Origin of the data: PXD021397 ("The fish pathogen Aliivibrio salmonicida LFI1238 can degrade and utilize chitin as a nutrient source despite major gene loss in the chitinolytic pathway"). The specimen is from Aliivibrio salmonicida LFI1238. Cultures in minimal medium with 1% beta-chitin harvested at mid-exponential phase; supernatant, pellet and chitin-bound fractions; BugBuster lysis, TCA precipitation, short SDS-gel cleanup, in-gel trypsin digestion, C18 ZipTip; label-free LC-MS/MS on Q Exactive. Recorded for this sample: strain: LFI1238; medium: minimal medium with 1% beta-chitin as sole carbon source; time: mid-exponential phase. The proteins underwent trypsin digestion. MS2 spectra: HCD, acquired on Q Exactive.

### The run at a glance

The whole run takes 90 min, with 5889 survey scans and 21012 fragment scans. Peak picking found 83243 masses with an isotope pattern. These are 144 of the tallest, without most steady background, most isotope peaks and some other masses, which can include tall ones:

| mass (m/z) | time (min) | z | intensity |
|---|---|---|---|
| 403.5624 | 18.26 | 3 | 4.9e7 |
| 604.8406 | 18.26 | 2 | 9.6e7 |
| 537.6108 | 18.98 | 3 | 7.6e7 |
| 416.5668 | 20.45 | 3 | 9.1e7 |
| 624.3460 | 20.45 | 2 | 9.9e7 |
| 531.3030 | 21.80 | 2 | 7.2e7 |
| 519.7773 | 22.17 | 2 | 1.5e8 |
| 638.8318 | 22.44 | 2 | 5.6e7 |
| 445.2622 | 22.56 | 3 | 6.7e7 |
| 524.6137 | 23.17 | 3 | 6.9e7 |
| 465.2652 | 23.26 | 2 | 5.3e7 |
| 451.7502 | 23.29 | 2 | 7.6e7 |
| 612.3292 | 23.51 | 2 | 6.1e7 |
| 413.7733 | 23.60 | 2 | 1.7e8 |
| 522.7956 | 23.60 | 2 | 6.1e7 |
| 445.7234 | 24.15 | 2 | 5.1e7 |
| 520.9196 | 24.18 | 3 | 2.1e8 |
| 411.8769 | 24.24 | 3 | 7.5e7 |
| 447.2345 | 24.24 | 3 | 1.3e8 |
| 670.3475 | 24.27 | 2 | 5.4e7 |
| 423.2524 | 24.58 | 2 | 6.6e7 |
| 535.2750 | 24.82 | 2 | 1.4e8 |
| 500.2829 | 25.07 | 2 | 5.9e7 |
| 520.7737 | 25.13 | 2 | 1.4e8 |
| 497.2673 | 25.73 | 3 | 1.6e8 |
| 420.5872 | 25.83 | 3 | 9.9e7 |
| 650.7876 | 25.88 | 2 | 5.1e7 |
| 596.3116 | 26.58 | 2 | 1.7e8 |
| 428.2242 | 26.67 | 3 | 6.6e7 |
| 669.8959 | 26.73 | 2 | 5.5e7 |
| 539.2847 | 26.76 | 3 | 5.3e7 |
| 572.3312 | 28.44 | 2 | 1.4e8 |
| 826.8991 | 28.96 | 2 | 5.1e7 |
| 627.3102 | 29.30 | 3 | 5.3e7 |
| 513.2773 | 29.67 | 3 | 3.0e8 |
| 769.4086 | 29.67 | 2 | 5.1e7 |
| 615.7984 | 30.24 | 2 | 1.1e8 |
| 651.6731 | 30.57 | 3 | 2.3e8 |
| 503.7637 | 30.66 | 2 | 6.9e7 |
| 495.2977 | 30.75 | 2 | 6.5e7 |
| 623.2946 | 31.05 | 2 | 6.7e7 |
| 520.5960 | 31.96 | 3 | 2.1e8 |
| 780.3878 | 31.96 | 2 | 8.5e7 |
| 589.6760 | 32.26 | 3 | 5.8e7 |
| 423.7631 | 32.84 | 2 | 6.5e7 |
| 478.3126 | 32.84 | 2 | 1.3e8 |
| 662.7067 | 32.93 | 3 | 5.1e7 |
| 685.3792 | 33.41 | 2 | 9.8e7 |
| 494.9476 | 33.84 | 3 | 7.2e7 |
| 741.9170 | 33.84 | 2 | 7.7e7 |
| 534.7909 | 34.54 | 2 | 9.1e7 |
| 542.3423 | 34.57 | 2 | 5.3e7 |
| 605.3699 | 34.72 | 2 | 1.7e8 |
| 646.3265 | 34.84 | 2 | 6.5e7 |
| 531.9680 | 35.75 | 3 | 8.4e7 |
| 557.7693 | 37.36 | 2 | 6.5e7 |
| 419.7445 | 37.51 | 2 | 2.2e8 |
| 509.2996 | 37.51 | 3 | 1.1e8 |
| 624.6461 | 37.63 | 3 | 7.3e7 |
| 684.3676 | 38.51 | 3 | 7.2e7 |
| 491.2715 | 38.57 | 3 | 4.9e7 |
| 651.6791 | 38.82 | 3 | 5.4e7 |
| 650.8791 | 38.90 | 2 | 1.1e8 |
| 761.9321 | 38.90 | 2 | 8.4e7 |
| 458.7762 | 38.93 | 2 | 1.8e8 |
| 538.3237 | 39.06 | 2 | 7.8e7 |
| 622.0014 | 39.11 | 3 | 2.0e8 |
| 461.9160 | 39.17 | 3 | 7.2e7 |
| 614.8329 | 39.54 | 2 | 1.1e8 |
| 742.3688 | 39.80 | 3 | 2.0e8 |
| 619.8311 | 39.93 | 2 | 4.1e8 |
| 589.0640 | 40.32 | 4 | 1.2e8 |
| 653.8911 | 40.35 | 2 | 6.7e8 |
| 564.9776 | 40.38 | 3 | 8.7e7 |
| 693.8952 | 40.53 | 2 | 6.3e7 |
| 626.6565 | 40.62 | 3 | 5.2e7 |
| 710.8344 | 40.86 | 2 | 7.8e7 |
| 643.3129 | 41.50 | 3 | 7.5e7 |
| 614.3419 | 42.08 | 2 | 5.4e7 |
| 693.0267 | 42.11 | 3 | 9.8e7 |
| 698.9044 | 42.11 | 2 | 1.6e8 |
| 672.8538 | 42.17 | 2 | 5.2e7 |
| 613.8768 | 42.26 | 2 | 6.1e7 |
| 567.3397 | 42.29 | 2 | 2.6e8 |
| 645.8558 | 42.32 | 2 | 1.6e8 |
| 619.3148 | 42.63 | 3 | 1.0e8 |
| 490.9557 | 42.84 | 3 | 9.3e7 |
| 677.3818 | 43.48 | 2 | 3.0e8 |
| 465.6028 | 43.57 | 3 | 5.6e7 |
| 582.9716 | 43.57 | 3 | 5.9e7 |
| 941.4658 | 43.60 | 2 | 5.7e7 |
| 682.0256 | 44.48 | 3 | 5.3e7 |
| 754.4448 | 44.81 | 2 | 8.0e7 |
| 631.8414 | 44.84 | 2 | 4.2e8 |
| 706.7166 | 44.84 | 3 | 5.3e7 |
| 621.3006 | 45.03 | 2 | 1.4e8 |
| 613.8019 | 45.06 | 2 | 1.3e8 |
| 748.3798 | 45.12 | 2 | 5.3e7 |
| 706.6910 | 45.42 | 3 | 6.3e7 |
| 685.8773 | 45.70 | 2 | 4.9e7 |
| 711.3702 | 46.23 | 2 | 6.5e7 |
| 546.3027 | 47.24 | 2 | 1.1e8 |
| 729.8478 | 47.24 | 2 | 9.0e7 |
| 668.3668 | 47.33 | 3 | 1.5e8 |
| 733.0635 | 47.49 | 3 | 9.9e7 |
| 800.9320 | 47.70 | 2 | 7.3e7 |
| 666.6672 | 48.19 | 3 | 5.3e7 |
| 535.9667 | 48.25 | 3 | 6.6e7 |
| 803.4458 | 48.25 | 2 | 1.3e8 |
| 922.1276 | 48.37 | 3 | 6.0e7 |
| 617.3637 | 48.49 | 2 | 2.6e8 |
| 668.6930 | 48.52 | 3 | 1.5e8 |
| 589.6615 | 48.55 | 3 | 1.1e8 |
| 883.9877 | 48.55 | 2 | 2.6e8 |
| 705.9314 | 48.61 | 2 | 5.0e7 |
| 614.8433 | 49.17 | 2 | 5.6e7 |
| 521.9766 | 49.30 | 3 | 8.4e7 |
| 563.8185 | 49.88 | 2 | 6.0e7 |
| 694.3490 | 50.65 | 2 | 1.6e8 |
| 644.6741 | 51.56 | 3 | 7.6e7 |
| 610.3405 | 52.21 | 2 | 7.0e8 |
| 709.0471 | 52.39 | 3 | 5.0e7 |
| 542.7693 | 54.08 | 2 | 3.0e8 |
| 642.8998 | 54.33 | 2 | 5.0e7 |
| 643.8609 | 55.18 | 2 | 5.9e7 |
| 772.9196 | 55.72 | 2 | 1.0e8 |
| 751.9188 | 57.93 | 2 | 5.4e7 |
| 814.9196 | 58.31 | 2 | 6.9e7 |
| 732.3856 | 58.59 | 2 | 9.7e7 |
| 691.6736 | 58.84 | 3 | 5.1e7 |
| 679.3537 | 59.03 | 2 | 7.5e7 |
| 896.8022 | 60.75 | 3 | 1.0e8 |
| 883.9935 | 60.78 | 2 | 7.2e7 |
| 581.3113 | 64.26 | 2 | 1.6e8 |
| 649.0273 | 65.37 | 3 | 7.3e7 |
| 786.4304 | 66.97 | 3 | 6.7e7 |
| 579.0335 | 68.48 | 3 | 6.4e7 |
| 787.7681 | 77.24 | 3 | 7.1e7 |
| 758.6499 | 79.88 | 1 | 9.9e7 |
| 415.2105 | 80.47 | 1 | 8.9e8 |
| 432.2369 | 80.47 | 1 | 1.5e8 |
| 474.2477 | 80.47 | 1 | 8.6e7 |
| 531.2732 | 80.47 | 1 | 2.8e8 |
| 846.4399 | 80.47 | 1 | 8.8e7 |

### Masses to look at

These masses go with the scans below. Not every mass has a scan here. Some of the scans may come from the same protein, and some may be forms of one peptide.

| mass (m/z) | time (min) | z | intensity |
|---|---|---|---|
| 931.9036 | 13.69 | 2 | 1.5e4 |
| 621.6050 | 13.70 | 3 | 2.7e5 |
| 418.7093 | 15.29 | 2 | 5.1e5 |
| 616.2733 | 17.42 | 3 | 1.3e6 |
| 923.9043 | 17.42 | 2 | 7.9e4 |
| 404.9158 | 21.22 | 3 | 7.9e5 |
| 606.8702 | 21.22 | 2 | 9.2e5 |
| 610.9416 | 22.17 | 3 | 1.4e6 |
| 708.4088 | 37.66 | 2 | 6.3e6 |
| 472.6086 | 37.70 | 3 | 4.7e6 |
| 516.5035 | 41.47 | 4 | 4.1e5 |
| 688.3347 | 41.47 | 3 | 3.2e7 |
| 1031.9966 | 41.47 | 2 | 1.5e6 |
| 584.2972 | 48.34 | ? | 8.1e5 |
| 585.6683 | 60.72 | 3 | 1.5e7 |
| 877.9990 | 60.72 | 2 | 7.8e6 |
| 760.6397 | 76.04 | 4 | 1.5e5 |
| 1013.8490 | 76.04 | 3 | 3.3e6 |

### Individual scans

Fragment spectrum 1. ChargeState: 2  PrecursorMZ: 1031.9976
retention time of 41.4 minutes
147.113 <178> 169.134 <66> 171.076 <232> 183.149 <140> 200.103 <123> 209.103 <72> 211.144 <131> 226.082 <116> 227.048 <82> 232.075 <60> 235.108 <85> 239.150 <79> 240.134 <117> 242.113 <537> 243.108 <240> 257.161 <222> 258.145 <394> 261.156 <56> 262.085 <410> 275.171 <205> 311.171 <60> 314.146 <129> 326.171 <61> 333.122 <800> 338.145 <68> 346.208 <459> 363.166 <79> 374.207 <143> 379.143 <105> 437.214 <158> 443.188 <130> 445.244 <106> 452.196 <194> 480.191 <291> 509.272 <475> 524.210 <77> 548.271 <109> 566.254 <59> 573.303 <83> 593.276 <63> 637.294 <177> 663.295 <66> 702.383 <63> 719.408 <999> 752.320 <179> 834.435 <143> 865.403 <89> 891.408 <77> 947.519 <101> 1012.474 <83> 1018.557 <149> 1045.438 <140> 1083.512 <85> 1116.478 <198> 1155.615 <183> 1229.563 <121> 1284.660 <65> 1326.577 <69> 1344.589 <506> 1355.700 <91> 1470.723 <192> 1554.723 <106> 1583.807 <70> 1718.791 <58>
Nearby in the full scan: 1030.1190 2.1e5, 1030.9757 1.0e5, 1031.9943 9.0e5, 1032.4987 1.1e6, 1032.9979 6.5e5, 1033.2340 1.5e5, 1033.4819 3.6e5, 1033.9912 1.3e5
Top candidate: TC(+57.02)AFIDAEHALDPIYAQK
Match confidence: near certain, 99%
Alternative assignments: none close
Protein: Protein RecA (recA, B6ENH8)
Interpreted peaks: [(147.113, "y1"), (183.149, "int PI-CO"), (200.103, "int AQ"), (209.103, "int HA"), (211.144, "int PI"), (232.075, "int C(+57.02)A"), (235.108, "int YA"), (257.161, "y2-H2O"), (258.145, "y2-NH3"), (262.085, "b2"), (275.171, "y2"), (326.171, "int LDP"), (333.122, "b3"), (338.145, "int AEH"), (346.208, "y3"), (363.166, "int YAQ"), (374.207, "int PIY"), (379.143, "int C(+57.02)AF"), (437.214, "int HALD"), (445.244, "int PIYA"), (452.196, "a4"), (480.191, "b4"), (509.272, "y4"), (573.303, "int PIYAQ"), (593.276, "b5"), (702.383, "y6-NH3"), (719.408, "y6"), (834.435, "y7"), (947.519, "y8"), (1018.557, "y9"), (1045.438, "b9"), (1116.478, "b10"), (1155.615, "y10"), (1229.563, "b11"), (1284.660, "y11"), (1326.577, "b12-H2O"), (1344.589, "b12"), (1355.700, "y12"), (1470.723, "y13"), (1554.723, "b14"), (1583.807, "y14")]
Looks chimeric with: NQAEIDQIM(+15.99)IDLDGTENK (2+), giving b2 243.108, y2 261.156, b3 314.146, b4 443.188, y5 548.271, y6 663.295, y8 891.408

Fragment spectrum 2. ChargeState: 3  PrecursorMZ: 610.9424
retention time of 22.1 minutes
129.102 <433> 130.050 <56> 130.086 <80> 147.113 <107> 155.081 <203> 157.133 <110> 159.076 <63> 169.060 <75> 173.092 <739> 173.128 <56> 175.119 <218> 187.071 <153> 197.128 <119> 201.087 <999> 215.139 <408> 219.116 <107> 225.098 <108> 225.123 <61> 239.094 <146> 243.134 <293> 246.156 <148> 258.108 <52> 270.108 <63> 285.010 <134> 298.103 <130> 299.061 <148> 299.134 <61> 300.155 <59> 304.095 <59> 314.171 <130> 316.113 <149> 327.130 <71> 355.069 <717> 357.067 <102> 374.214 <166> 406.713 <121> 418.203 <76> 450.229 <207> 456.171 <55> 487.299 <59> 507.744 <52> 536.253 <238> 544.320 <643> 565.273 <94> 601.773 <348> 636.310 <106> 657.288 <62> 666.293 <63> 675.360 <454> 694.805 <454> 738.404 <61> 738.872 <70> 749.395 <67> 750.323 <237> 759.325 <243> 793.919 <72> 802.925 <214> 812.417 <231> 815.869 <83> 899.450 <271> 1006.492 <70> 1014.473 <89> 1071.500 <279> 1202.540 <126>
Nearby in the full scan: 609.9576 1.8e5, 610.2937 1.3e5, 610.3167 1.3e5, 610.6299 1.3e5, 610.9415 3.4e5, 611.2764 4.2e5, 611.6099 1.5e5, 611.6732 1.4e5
Top candidate: AEIEGEMGDSHMGLQAR
Match confidence: near certain, 99%
Alternative assignments: none close
Protein: Protein RecA (recA, B6ENH8)
Interpreted peaks: [(159.076, "int EG-CO"), (169.060, "int EG-H2O"), (173.092, "a2"), (175.119, "y1"), (187.071, "int EG"), (201.087, "b2"), (215.139, "int EI-CO"), (225.098, "int SH"), (225.123, "int EI-H2O"), (243.134, "int EI"), (246.156, "y2"), (298.103, "int EGE-H2O"), (300.155, "int IEG"), (304.095, "int MGD"), (314.171, "b3"), (316.113, "int EGE"), (374.214, "y3"), (406.713, "y7++"), (450.229, "y8++"), (487.299, "y4"), (507.744, "y9++"), (536.253, "y10++"), (544.320, "y5"), (601.773, "y11++"), (657.288, "y12-H2O++"), (666.293, "y12++"), (675.360, "y6"), (694.805, "y13++"), (750.323, "y14-H2O++"), (759.325, "y14++"), (812.417, "y7"), (815.869, "y15++"), (899.450, "y8"), (1014.473, "y9"), (1071.500, "y10"), (1202.540, "y11")]

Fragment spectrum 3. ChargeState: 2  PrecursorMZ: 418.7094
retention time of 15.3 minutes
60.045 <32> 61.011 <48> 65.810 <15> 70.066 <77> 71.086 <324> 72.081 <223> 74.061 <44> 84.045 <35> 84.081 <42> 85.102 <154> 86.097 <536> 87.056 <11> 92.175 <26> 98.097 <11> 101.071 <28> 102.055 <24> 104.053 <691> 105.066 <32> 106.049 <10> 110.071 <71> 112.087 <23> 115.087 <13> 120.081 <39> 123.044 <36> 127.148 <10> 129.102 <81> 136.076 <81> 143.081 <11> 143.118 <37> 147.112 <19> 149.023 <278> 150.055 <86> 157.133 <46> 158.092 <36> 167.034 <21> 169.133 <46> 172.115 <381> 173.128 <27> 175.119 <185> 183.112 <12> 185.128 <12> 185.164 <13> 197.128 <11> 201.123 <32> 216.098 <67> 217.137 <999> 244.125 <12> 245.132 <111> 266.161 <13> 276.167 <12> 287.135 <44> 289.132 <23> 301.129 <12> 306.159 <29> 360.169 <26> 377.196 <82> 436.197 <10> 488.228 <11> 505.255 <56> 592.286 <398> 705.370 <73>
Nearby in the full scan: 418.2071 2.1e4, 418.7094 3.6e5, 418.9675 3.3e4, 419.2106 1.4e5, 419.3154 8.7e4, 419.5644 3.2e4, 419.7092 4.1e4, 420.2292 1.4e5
Top candidate: MLSQAMR
Match confidence: near certain, 99%
Alternative assignments: none close
Protein: Protein RecA (recA, B6ENH8)
Interpreted peaks: [(60.045, "imm. S"), (84.045, "imm. Q-NH3"), (86.097, "imm. L/I"), (101.071, "imm. Q"), (104.053, "imm. M"), (112.087, "imm. R-NH3"), (158.092, "y1-NH3"), (173.128, "int LS-CO"), (175.119, "y1"), (183.112, "int LS-H2O"), (201.123, "int LS"), (216.098, "int SQ"), (217.137, "a2"), (245.132, "b2"), (287.135, "int SQA"), (289.132, "y2-NH3"), (306.159, "y2"), (360.169, "y3-NH3"), (377.196, "y3"), (488.228, "y4-NH3"), (505.255, "y4"), (592.286, "y5"), (705.370, "y6")]

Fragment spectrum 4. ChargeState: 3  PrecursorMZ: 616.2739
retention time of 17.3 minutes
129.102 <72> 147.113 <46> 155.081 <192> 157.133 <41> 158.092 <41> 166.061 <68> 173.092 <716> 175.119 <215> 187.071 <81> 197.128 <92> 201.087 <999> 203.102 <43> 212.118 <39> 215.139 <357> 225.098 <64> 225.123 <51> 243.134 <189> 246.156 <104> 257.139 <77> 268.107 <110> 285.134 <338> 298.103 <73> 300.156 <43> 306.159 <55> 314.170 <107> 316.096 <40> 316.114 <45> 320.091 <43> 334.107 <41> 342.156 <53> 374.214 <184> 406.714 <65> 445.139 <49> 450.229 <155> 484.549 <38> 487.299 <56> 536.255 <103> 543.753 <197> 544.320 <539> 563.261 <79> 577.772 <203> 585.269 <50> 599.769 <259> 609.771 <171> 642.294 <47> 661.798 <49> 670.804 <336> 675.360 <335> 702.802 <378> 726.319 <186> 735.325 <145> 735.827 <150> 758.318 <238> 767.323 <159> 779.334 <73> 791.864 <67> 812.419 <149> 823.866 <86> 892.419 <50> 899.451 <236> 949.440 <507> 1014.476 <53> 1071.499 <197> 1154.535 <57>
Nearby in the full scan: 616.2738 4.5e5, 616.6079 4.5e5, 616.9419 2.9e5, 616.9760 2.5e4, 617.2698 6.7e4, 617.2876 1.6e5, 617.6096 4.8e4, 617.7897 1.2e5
Relative to scan 2, this peptide measures about 15.99 Da heavier. Recurring here: that scan's y6, y7, y7++, y8, y8++, y9, y10 and y10++. Shifted by that mass, divided by the ion's charge: that scan's y11++ to 609.771, y13++ to 702.802, y14++ to 767.323, y15++ to 823.866.
Top candidate: AEIEGEM(+15.99)GDSHMGLQAR
Match confidence: near certain, 99%
Alternative assignments: none close
Protein: Protein RecA (recA, B6ENH8)
Interpreted peaks: [(158.092, "y1-NH3"), (173.092, "a2"), (175.119, "y1"), (187.071, "int EG"), (201.087, "b2"), (215.139, "int EI-CO"), (225.098, "int SH"), (225.123, "int EI-H2O"), (243.134, "int EI"), (246.156, "y2"), (298.103, "int EGE-H2O"), (300.156, "int IEG"), (314.170, "b3"), (316.096, "int GEM(+15.99)-H2O"), (316.114, "int EGE"), (320.091, "int M(+15.99)GD"), (334.107, "int GEM(+15.99)"), (374.214, "y3"), (406.714, "y7++"), (450.229, "y8++"), (487.299, "y4"), (536.255, "y10++"), (544.320, "y5"), (577.772, "y11-CH4SO++"), (609.771, "y11++"), (670.804, "y13-CH4SO++"), (675.360, "y6"), (702.802, "y13++"), (735.325, "y14-CH4SO++"), (735.827, "y14-CH4SO++ isotope"), (758.318, "y14-H2O++"), (767.323, "y14++"), (791.864, "y15-CH4SO++"), (812.419, "y7"), (823.866, "y15++"), (899.451, "y8"), (1014.476, "y9"), (1071.499, "y10"), (1154.535, "y11-CH4SO")]

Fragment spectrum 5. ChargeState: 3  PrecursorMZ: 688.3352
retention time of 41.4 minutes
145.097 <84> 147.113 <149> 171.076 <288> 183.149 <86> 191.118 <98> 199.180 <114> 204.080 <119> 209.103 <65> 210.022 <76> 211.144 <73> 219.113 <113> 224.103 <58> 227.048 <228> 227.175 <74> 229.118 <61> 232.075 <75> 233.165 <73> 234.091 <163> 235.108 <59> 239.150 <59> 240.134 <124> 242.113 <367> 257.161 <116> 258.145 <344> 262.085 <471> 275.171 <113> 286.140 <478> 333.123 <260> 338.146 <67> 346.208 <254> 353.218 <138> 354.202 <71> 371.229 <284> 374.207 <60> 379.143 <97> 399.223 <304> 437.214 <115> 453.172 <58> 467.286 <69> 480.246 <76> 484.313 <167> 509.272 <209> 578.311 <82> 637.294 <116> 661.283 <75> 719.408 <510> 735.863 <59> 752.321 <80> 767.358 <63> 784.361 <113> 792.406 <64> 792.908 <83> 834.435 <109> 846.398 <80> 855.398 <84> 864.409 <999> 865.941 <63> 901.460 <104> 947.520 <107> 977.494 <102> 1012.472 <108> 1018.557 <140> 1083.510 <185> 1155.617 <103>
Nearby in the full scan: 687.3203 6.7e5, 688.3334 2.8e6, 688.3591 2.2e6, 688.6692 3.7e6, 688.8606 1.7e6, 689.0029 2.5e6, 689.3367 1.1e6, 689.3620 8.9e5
The same neutral mass as scan 1, in a different charge state and at about the same time. Shared peaks include scan 1's y2, y3, y4, y6, y7, y8, y9 and y10.
Top candidate: TC(+57.02)AFIDAEHALDPIYAQK
Match confidence: near certain, 99%
Alternative assignments: none close
Protein: Protein RecA (recA, B6ENH8)
Interpreted peaks: [(147.113, "y1"), (234.091, "a2"), (257.161, "y2-H2O"), (258.145, "y2-NH3"), (262.085, "b2"), (275.171, "y2"), (333.123, "b3"), (338.146, "int AEH"), (346.208, "y3"), (374.207, "int PIY"), (379.143, "int C(+57.02)AF"), (437.214, "int HALD"), (453.172, "int DAEH"), (509.272, "y4"), (578.311, "y10++"), (719.408, "y6"), (735.863, "y13++"), (792.406, "y14++"), (792.908, "y14++ isotope"), (834.435, "y7"), (865.941, "y15++"), (901.460, "y16++"), (947.520, "y8"), (1018.557, "y9"), (1155.617, "y10")]

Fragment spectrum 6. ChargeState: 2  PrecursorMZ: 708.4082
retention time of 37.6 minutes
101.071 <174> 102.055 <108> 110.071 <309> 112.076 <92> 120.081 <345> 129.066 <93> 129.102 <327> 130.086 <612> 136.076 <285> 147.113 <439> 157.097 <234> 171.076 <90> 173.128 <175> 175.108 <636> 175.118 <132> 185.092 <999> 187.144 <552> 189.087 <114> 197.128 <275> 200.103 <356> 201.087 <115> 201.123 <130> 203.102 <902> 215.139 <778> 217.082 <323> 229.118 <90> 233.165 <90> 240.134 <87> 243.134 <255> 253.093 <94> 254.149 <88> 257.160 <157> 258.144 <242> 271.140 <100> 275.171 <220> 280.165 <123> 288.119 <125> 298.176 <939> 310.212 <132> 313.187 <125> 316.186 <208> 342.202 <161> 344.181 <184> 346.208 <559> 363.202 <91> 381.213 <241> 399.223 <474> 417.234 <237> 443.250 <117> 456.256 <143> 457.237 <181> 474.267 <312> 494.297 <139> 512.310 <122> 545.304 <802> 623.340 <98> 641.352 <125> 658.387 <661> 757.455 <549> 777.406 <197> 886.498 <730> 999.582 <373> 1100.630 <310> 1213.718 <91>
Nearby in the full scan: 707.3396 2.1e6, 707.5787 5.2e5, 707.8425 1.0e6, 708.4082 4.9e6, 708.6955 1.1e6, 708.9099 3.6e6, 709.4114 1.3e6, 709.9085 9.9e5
Top candidate: TTLTLEVIAQAQK
Match confidence: near certain, 99%
Alternative assignments: none close
Protein: Protein RecA (recA, B6ENH8)
Interpreted peaks: [(101.071, "imm. Q"), (102.055, "imm. E"), (129.102, "y1-H2O"), (130.086, "y1-NH3"), (147.113, "y1"), (175.108, "a2"), (185.092, "b2-H2O"), (187.144, "int TL-CO"), (197.128, "int TL-H2O"), (200.103, "int AQ"), (201.123, "int EV-CO"), (203.102, "b2"), (215.139, "int TL"), (229.118, "int EV"), (243.134, "int LE"), (257.160, "y2-H2O"), (258.144, "y2-NH3"), (271.140, "int AQA"), (275.171, "y2"), (298.176, "b3-H2O"), (313.187, "int IAQ"), (316.186, "b3"), (342.202, "int LEV"), (344.181, "int TLE"), (346.208, "y3"), (399.223, "b4-H2O"), (417.234, "b4"), (443.250, "int TLEV"), (456.256, "y4-H2O"), (457.237, "y4-NH3"), (474.267, "y4"), (512.310, "b5-H2O"), (545.304, "y5"), (641.352, "b6-H2O"), (658.387, "y6"), (757.455, "y7"), (886.498, "y8"), (999.582, "y9"), (1100.630, "y10"), (1213.718, "y11")]

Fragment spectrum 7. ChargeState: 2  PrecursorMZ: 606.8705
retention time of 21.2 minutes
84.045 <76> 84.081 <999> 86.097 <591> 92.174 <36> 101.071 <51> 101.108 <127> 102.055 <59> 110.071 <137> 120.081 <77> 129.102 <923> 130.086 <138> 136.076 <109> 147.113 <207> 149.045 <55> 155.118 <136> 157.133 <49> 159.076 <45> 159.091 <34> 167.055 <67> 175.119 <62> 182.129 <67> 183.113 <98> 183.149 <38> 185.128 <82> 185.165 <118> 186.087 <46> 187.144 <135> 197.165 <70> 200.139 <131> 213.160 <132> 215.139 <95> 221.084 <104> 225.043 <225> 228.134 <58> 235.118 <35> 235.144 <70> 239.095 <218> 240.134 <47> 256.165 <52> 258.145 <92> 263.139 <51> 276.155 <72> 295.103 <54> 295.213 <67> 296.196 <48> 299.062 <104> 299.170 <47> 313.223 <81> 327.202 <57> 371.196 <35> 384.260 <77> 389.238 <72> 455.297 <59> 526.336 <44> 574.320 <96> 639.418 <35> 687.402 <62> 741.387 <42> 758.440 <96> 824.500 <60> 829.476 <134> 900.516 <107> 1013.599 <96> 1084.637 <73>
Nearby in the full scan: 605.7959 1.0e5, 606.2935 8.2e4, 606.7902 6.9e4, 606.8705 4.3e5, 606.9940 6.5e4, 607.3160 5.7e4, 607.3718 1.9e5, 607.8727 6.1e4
Top candidate: KALAAALGQIEK
Match confidence: near certain, 99%
Alternative assignments: none close
Protein: Protein RecA (recA, B6ENH8)
Interpreted peaks: [(84.045, "imm. E-H2O"), (84.081, "imm. K-NH3"), (86.097, "imm. L/I"), (101.071, "imm. Q"), (101.108, "a1"), (102.055, "imm. E"), (129.102, "y1-H2O"), (130.086, "y1-NH3"), (147.113, "y1"), (182.129, "b2-H2O"), (183.113, "b2-NH3"), (200.139, "b2"), (256.165, "int ALA"), (258.145, "y2-H2O"), (276.155, "y2"), (295.213, "b3-H2O"), (296.196, "b3-NH3"), (299.170, "int LGQ"), (313.223, "b3"), (327.202, "int ALAA"), (384.260, "b4"), (389.238, "y3"), (455.297, "b5"), (526.336, "b6"), (574.320, "y5"), (639.418, "b7"), (687.402, "y6"), (758.440, "y7"), (824.500, "b9"), (829.476, "y8"), (900.516, "y9"), (1013.599, "y10"), (1084.637, "y11")]

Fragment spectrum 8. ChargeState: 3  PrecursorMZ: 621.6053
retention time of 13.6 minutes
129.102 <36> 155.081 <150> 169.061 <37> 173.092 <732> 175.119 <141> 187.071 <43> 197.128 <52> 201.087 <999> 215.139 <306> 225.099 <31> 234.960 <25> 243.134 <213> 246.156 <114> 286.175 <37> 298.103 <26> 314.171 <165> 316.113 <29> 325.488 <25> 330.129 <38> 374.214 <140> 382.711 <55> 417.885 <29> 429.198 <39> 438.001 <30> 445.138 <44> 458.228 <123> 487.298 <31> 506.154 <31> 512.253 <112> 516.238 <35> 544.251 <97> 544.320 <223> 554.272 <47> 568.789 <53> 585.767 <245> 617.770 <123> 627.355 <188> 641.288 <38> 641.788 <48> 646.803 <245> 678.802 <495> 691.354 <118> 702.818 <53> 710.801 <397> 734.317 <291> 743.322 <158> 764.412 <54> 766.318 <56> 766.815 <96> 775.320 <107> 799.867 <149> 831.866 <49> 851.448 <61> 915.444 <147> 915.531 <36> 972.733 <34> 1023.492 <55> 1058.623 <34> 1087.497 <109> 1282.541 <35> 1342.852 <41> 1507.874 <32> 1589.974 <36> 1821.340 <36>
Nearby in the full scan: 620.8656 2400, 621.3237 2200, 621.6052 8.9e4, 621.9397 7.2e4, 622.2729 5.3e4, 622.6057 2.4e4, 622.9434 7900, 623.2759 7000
Compared with scan 4, the neutral mass is about 15.99 Da heavier. Shared peaks include scan 4's b2, b3, y1, y2, y3, y4 and y5. Moved by the same mass, divided by the ion's charge: scan 4's y6 to 691.354, y8 to 915.444, y8++ to 458.228, y10 to 1087.497, y10++ to 544.251.
Top candidate: AEIEGEM(+15.99)GDSHM(+15.99)GLQAR
Match confidence: near certain, 99%
Alternative assignments: none close
Protein: Protein RecA (recA, B6ENH8)
Interpreted peaks: [(169.061, "int EG-H2O"), (173.092, "a2"), (175.119, "y1"), (187.071, "int EG"), (201.087, "b2"), (215.139, "int EI-CO"), (225.099, "int SH"), (243.134, "int EI"), (246.156, "y2"), (286.175, "a3"), (298.103, "int EGE-H2O"), (314.171, "b3"), (316.113, "int EGE"), (374.214, "y3"), (429.198, "int EIEG"), (458.228, "y8++"), (487.298, "y4"), (512.253, "y10-CH4SO++"), (544.251, "y10++"), (544.320, "y5"), (585.767, "y11-CH4SO++"), (617.770, "y11++"), (627.355, "y6-CH4SO"), (678.802, "y13-CH4SO++"), (691.354, "y6"), (710.801, "y13++"), (743.322, "y14-CH4SO++"), (764.412, "y7-CH4SO"), (766.318, "y14-H2O++"), (766.815, "y14-NH3++"), (775.320, "y14++"), (799.867, "y15-CH4SO++"), (831.866, "y15++"), (851.448, "y8-CH4SO"), (915.444, "y8"), (1023.492, "y10-CH4SO"), (1087.497, "y10")]

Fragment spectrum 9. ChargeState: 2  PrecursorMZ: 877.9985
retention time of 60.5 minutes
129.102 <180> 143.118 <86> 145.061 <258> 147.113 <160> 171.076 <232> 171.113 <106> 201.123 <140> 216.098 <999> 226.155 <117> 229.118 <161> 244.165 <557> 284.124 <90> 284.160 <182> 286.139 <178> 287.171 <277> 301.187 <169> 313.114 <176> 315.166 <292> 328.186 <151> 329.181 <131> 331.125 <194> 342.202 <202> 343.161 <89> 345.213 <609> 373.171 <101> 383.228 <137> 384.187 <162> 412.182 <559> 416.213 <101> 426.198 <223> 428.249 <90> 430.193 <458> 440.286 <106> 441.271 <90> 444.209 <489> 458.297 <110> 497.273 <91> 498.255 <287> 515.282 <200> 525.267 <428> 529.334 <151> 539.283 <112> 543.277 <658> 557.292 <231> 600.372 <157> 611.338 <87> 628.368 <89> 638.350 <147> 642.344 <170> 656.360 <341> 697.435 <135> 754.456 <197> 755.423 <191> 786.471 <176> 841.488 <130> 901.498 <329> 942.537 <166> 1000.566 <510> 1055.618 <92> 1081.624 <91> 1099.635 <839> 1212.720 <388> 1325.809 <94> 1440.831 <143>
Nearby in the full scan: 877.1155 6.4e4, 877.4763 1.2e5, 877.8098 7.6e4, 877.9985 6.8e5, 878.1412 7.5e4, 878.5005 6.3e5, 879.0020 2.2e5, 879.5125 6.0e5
Top candidate: SGAVDLIVVDSVAALTPK
Match confidence: near certain, 99%
Alternative assignments: none close
Protein: Protein RecA (recA, B6ENH8)
Interpreted peaks: [(129.102, "y1-H2O"), (143.118, "int AV-CO"), (145.061, "b2"), (147.113, "y1"), (171.113, "int AV"), (201.123, "int DL-CO"), (216.098, "b3"), (226.155, "y2-H2O"), (229.118, "int DL"), (244.165, "y2"), (286.139, "int AVD"), (287.171, "a4"), (315.166, "b4"), (328.186, "y3-NH3"), (329.181, "int SVAA"), (342.202, "int DLI"), (343.161, "int GAVD"), (345.213, "y3"), (373.171, "int DSVA"), (383.228, "int ALTP"), (412.182, "b5-H2O"), (430.193, "b5"), (440.286, "y4-H2O"), (441.271, "y4-NH3"), (458.297, "y4"), (515.282, "a6"), (525.267, "b6-H2O"), (529.334, "y5"), (543.277, "b6"), (600.372, "y6"), (628.368, "a7"), (638.350, "b7-H2O"), (656.360, "b7"), (755.423, "b8"), (786.471, "y8"), (901.498, "y9"), (1000.566, "y10"), (1081.624, "y11-H2O"), (1099.635, "y11"), (1212.720, "y12"), (1325.809, "y13"), (1440.831, "y14")]
Looks chimeric with: NNGGGALTEATALSGLFITSGPVVQVR (3+), giving y6 697.435, y7 754.456, y8 841.488, y9 942.537, y10 1055.618

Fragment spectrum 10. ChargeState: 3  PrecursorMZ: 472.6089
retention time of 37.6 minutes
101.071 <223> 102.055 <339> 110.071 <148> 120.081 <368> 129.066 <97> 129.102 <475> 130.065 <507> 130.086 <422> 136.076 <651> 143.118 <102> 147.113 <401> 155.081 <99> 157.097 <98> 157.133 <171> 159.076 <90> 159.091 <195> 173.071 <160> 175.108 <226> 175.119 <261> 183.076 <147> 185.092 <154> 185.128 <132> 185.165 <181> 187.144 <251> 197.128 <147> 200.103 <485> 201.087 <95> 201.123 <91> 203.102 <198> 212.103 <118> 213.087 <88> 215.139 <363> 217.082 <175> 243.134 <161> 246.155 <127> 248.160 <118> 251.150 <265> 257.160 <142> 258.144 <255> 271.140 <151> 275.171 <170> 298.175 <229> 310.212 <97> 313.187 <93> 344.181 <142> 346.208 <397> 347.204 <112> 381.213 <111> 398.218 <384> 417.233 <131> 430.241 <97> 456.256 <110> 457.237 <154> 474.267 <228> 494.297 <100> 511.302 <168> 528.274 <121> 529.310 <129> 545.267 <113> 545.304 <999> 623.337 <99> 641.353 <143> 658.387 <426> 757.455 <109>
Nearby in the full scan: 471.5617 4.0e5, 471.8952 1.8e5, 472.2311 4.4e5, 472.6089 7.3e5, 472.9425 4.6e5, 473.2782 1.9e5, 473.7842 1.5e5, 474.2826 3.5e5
Same neutral mass as scan 6, at another charge and at about the same time. Shared peaks include that scan's b4, y1, y2, y3, y4, y5, y6 and y7.
Top candidate: TTLTLEVIAQAQK
Match confidence: near certain, 99%
Alternative assignments: none close
Protein: Protein RecA (recA, B6ENH8)
Interpreted peaks: [(101.071, "imm. Q"), (102.055, "imm. E"), (129.102, "y1-H2O"), (130.086, "y1-NH3"), (147.113, "y1"), (175.108, "a2"), (185.092, "b2-H2O"), (203.102, "b2"), (257.160, "y2-H2O"), (258.144, "y2-NH3"), (271.140, "int AQA"), (275.171, "y2"), (298.175, "b3-H2O"), (313.187, "int IAQ"), (344.181, "int TLE"), (346.208, "y3"), (417.233, "b4"), (456.256, "y4-H2O"), (457.237, "y4-NH3"), (474.267, "y4"), (528.274, "y5-NH3"), (545.304, "y5"), (641.353, "b6-H2O"), (658.387, "y6"), (757.455, "y7")]

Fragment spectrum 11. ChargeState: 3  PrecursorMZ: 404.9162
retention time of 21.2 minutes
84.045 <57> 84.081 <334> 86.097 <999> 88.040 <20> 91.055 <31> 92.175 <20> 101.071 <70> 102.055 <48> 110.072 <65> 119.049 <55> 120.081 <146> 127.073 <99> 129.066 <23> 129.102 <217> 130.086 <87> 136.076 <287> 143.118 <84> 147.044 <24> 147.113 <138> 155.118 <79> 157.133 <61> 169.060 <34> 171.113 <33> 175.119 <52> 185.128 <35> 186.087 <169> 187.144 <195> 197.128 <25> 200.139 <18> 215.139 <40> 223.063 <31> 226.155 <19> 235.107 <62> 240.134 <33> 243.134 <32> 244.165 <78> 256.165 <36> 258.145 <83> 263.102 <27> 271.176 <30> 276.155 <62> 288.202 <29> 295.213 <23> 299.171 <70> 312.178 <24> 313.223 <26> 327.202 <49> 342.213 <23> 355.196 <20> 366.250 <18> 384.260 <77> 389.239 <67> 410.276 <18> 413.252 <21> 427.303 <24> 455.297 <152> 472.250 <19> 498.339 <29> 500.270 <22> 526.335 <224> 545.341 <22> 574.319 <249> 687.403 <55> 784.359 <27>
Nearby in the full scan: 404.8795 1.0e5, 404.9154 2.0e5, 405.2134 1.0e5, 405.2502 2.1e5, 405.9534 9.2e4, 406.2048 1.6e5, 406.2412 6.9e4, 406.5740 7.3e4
Same neutral mass as scan 7, in a different charge state and at about the same time. The peaks in common include that scan's b4, b5, b6, y1, y2, y3, y5 and y6.
Top candidate: KALAAALGQIEK
Match confidence: near certain, 99%
Alternative assignments: none close
Protein: Protein RecA (recA, B6ENH8)
Interpreted peaks: [(84.045, "imm. E-H2O"), (84.081, "imm. K-NH3"), (86.097, "imm. L/I"), (101.071, "imm. Q"), (102.055, "imm. E"), (129.102, "y1-H2O"), (130.086, "y1-NH3"), (143.118, "int LG-CO"), (147.113, "y1"), (157.133, "int AL-CO"), (171.113, "int LG"), (185.128, "int AL"), (186.087, "int GQ"), (200.139, "b2"), (215.139, "int IE-CO"), (243.134, "int IE"), (256.165, "int ALA"), (258.145, "y2-H2O"), (276.155, "y2"), (295.213, "b3-H2O"), (299.171, "int LGQ"), (313.223, "b3"), (327.202, "int ALAA"), (366.250, "b4-H2O"), (384.260, "b4"), (389.239, "y3"), (427.303, "a5"), (455.297, "b5"), (498.339, "a6"), (500.270, "y4-NH3"), (526.335, "b6"), (574.319, "y5"), (687.403, "y6")]

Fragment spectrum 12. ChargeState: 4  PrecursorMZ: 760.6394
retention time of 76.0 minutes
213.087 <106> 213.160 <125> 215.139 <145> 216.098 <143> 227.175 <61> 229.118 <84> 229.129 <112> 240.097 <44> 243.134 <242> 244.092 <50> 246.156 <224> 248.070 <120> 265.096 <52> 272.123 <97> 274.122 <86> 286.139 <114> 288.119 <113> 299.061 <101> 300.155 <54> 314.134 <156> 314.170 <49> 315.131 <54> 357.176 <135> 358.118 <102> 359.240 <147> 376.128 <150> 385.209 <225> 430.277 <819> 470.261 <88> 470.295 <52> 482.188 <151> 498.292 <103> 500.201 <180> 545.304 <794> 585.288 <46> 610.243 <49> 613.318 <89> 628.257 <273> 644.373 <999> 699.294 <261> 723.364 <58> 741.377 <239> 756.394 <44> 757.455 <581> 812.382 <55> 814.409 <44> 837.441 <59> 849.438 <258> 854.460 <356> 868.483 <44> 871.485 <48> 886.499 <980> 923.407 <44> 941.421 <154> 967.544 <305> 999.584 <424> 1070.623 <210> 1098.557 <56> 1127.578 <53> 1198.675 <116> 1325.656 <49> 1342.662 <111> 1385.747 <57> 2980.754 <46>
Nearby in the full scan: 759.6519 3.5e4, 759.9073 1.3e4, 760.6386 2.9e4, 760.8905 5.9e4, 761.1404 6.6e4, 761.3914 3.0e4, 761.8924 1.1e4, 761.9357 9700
Top candidate: LGVDIDQLLC(+57.02)SQPDTGEQALEIVDALAR
Match confidence: near certain, 98%
Alternative assignments: none close
Protein: Protein RecA (recA, B6ENH8)
Interpreted peaks: [(213.087, "int PD"), (213.160, "int IV"), (215.139, "int LE-CO"), (216.098, "int SQ"), (227.175, "int LL"), (229.118, "int DI"), (229.129, "y2-NH3"), (243.134, "int LE"), (244.092, "int DQ"), (246.156, "y2"), (248.070, "int C(+57.02)S"), (272.123, "int GVD"), (274.122, "int LC(+57.02)"), (286.139, "int VDA"), (288.119, "int TGE"), (300.155, "int DAL"), (314.134, "int PDT"), (314.170, "int ALE"), (315.131, "int GEQ"), (357.176, "int IDQ"), (358.118, "int C(+57.02)SQ-H2O"), (359.240, "y3"), (376.128, "int C(+57.02)SQ"), (385.209, "b4"), (430.277, "y4"), (470.261, "int IDQL"), (470.295, "a5"), (498.292, "b5"), (500.201, "int PDTGE"), (545.304, "y5"), (613.318, "b6"), (628.257, "int PDTGEQ"), (644.373, "y6"), (723.364, "b7-H2O"), (741.377, "b7"), (757.455, "y7"), (837.441, "b8-NH3"), (849.438, "y16++"), (854.460, "b8"), (868.483, "y8-H2O"), (886.499, "y8"), (967.544, "b9"), (999.584, "y9"), (1070.623, "y10"), (1127.578, "b10"), (1198.675, "y11"), (1342.662, "b12")]

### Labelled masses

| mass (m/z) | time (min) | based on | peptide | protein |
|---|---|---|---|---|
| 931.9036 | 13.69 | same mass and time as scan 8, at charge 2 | AEIEGEM(+15.99)GDSHM(+15.99)GLQAR | recA |
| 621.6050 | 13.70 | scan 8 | AEIEGEM(+15.99)GDSHM(+15.99)GLQAR | recA |
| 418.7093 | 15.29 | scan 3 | MLSQAMR | recA |
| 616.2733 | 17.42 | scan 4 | AEIEGEM(+15.99)GDSHMGLQAR | recA |
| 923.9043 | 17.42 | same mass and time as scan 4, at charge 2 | AEIEGEM(+15.99)GDSHMGLQAR | recA |
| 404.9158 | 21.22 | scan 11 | KALAAALGQIEK | recA |
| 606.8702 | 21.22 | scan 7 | KALAAALGQIEK | recA |
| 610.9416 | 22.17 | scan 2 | AEIEGEMGDSHMGLQAR | recA |
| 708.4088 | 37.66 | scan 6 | TTLTLEVIAQAQK | recA |
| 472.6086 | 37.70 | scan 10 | TTLTLEVIAQAQK | recA |
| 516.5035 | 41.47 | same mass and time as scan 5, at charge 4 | TC(+57.02)AFIDAEHALDPIYAQK | recA |
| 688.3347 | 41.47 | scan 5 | TC(+57.02)AFIDAEHALDPIYAQK | recA |
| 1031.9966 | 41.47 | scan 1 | TC(+57.02)AFIDAEHALDPIYAQK | recA |
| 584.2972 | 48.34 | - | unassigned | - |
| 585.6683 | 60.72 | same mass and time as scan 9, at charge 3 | SGAVDLIVVDSVAALTPK | recA |
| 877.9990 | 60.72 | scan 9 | SGAVDLIVVDSVAALTPK | recA |
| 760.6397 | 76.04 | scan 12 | LGVDIDQLLC(+57.02)SQPDTGEQALEIVDALAR | recA |
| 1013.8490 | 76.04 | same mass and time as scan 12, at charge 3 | LGVDIDQLLC(+57.02)SQPDTGEQALEIVDALAR | recA |

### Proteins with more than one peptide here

- Scans 1, 2, 3, 4, 5, 6, 7, 8, 9, 10, 11 and 12: 7 peptides of Protein RecA (recA, B6ENH8). These scans cover residues 7-18, 72-84 and 88-175 of its 347 residues.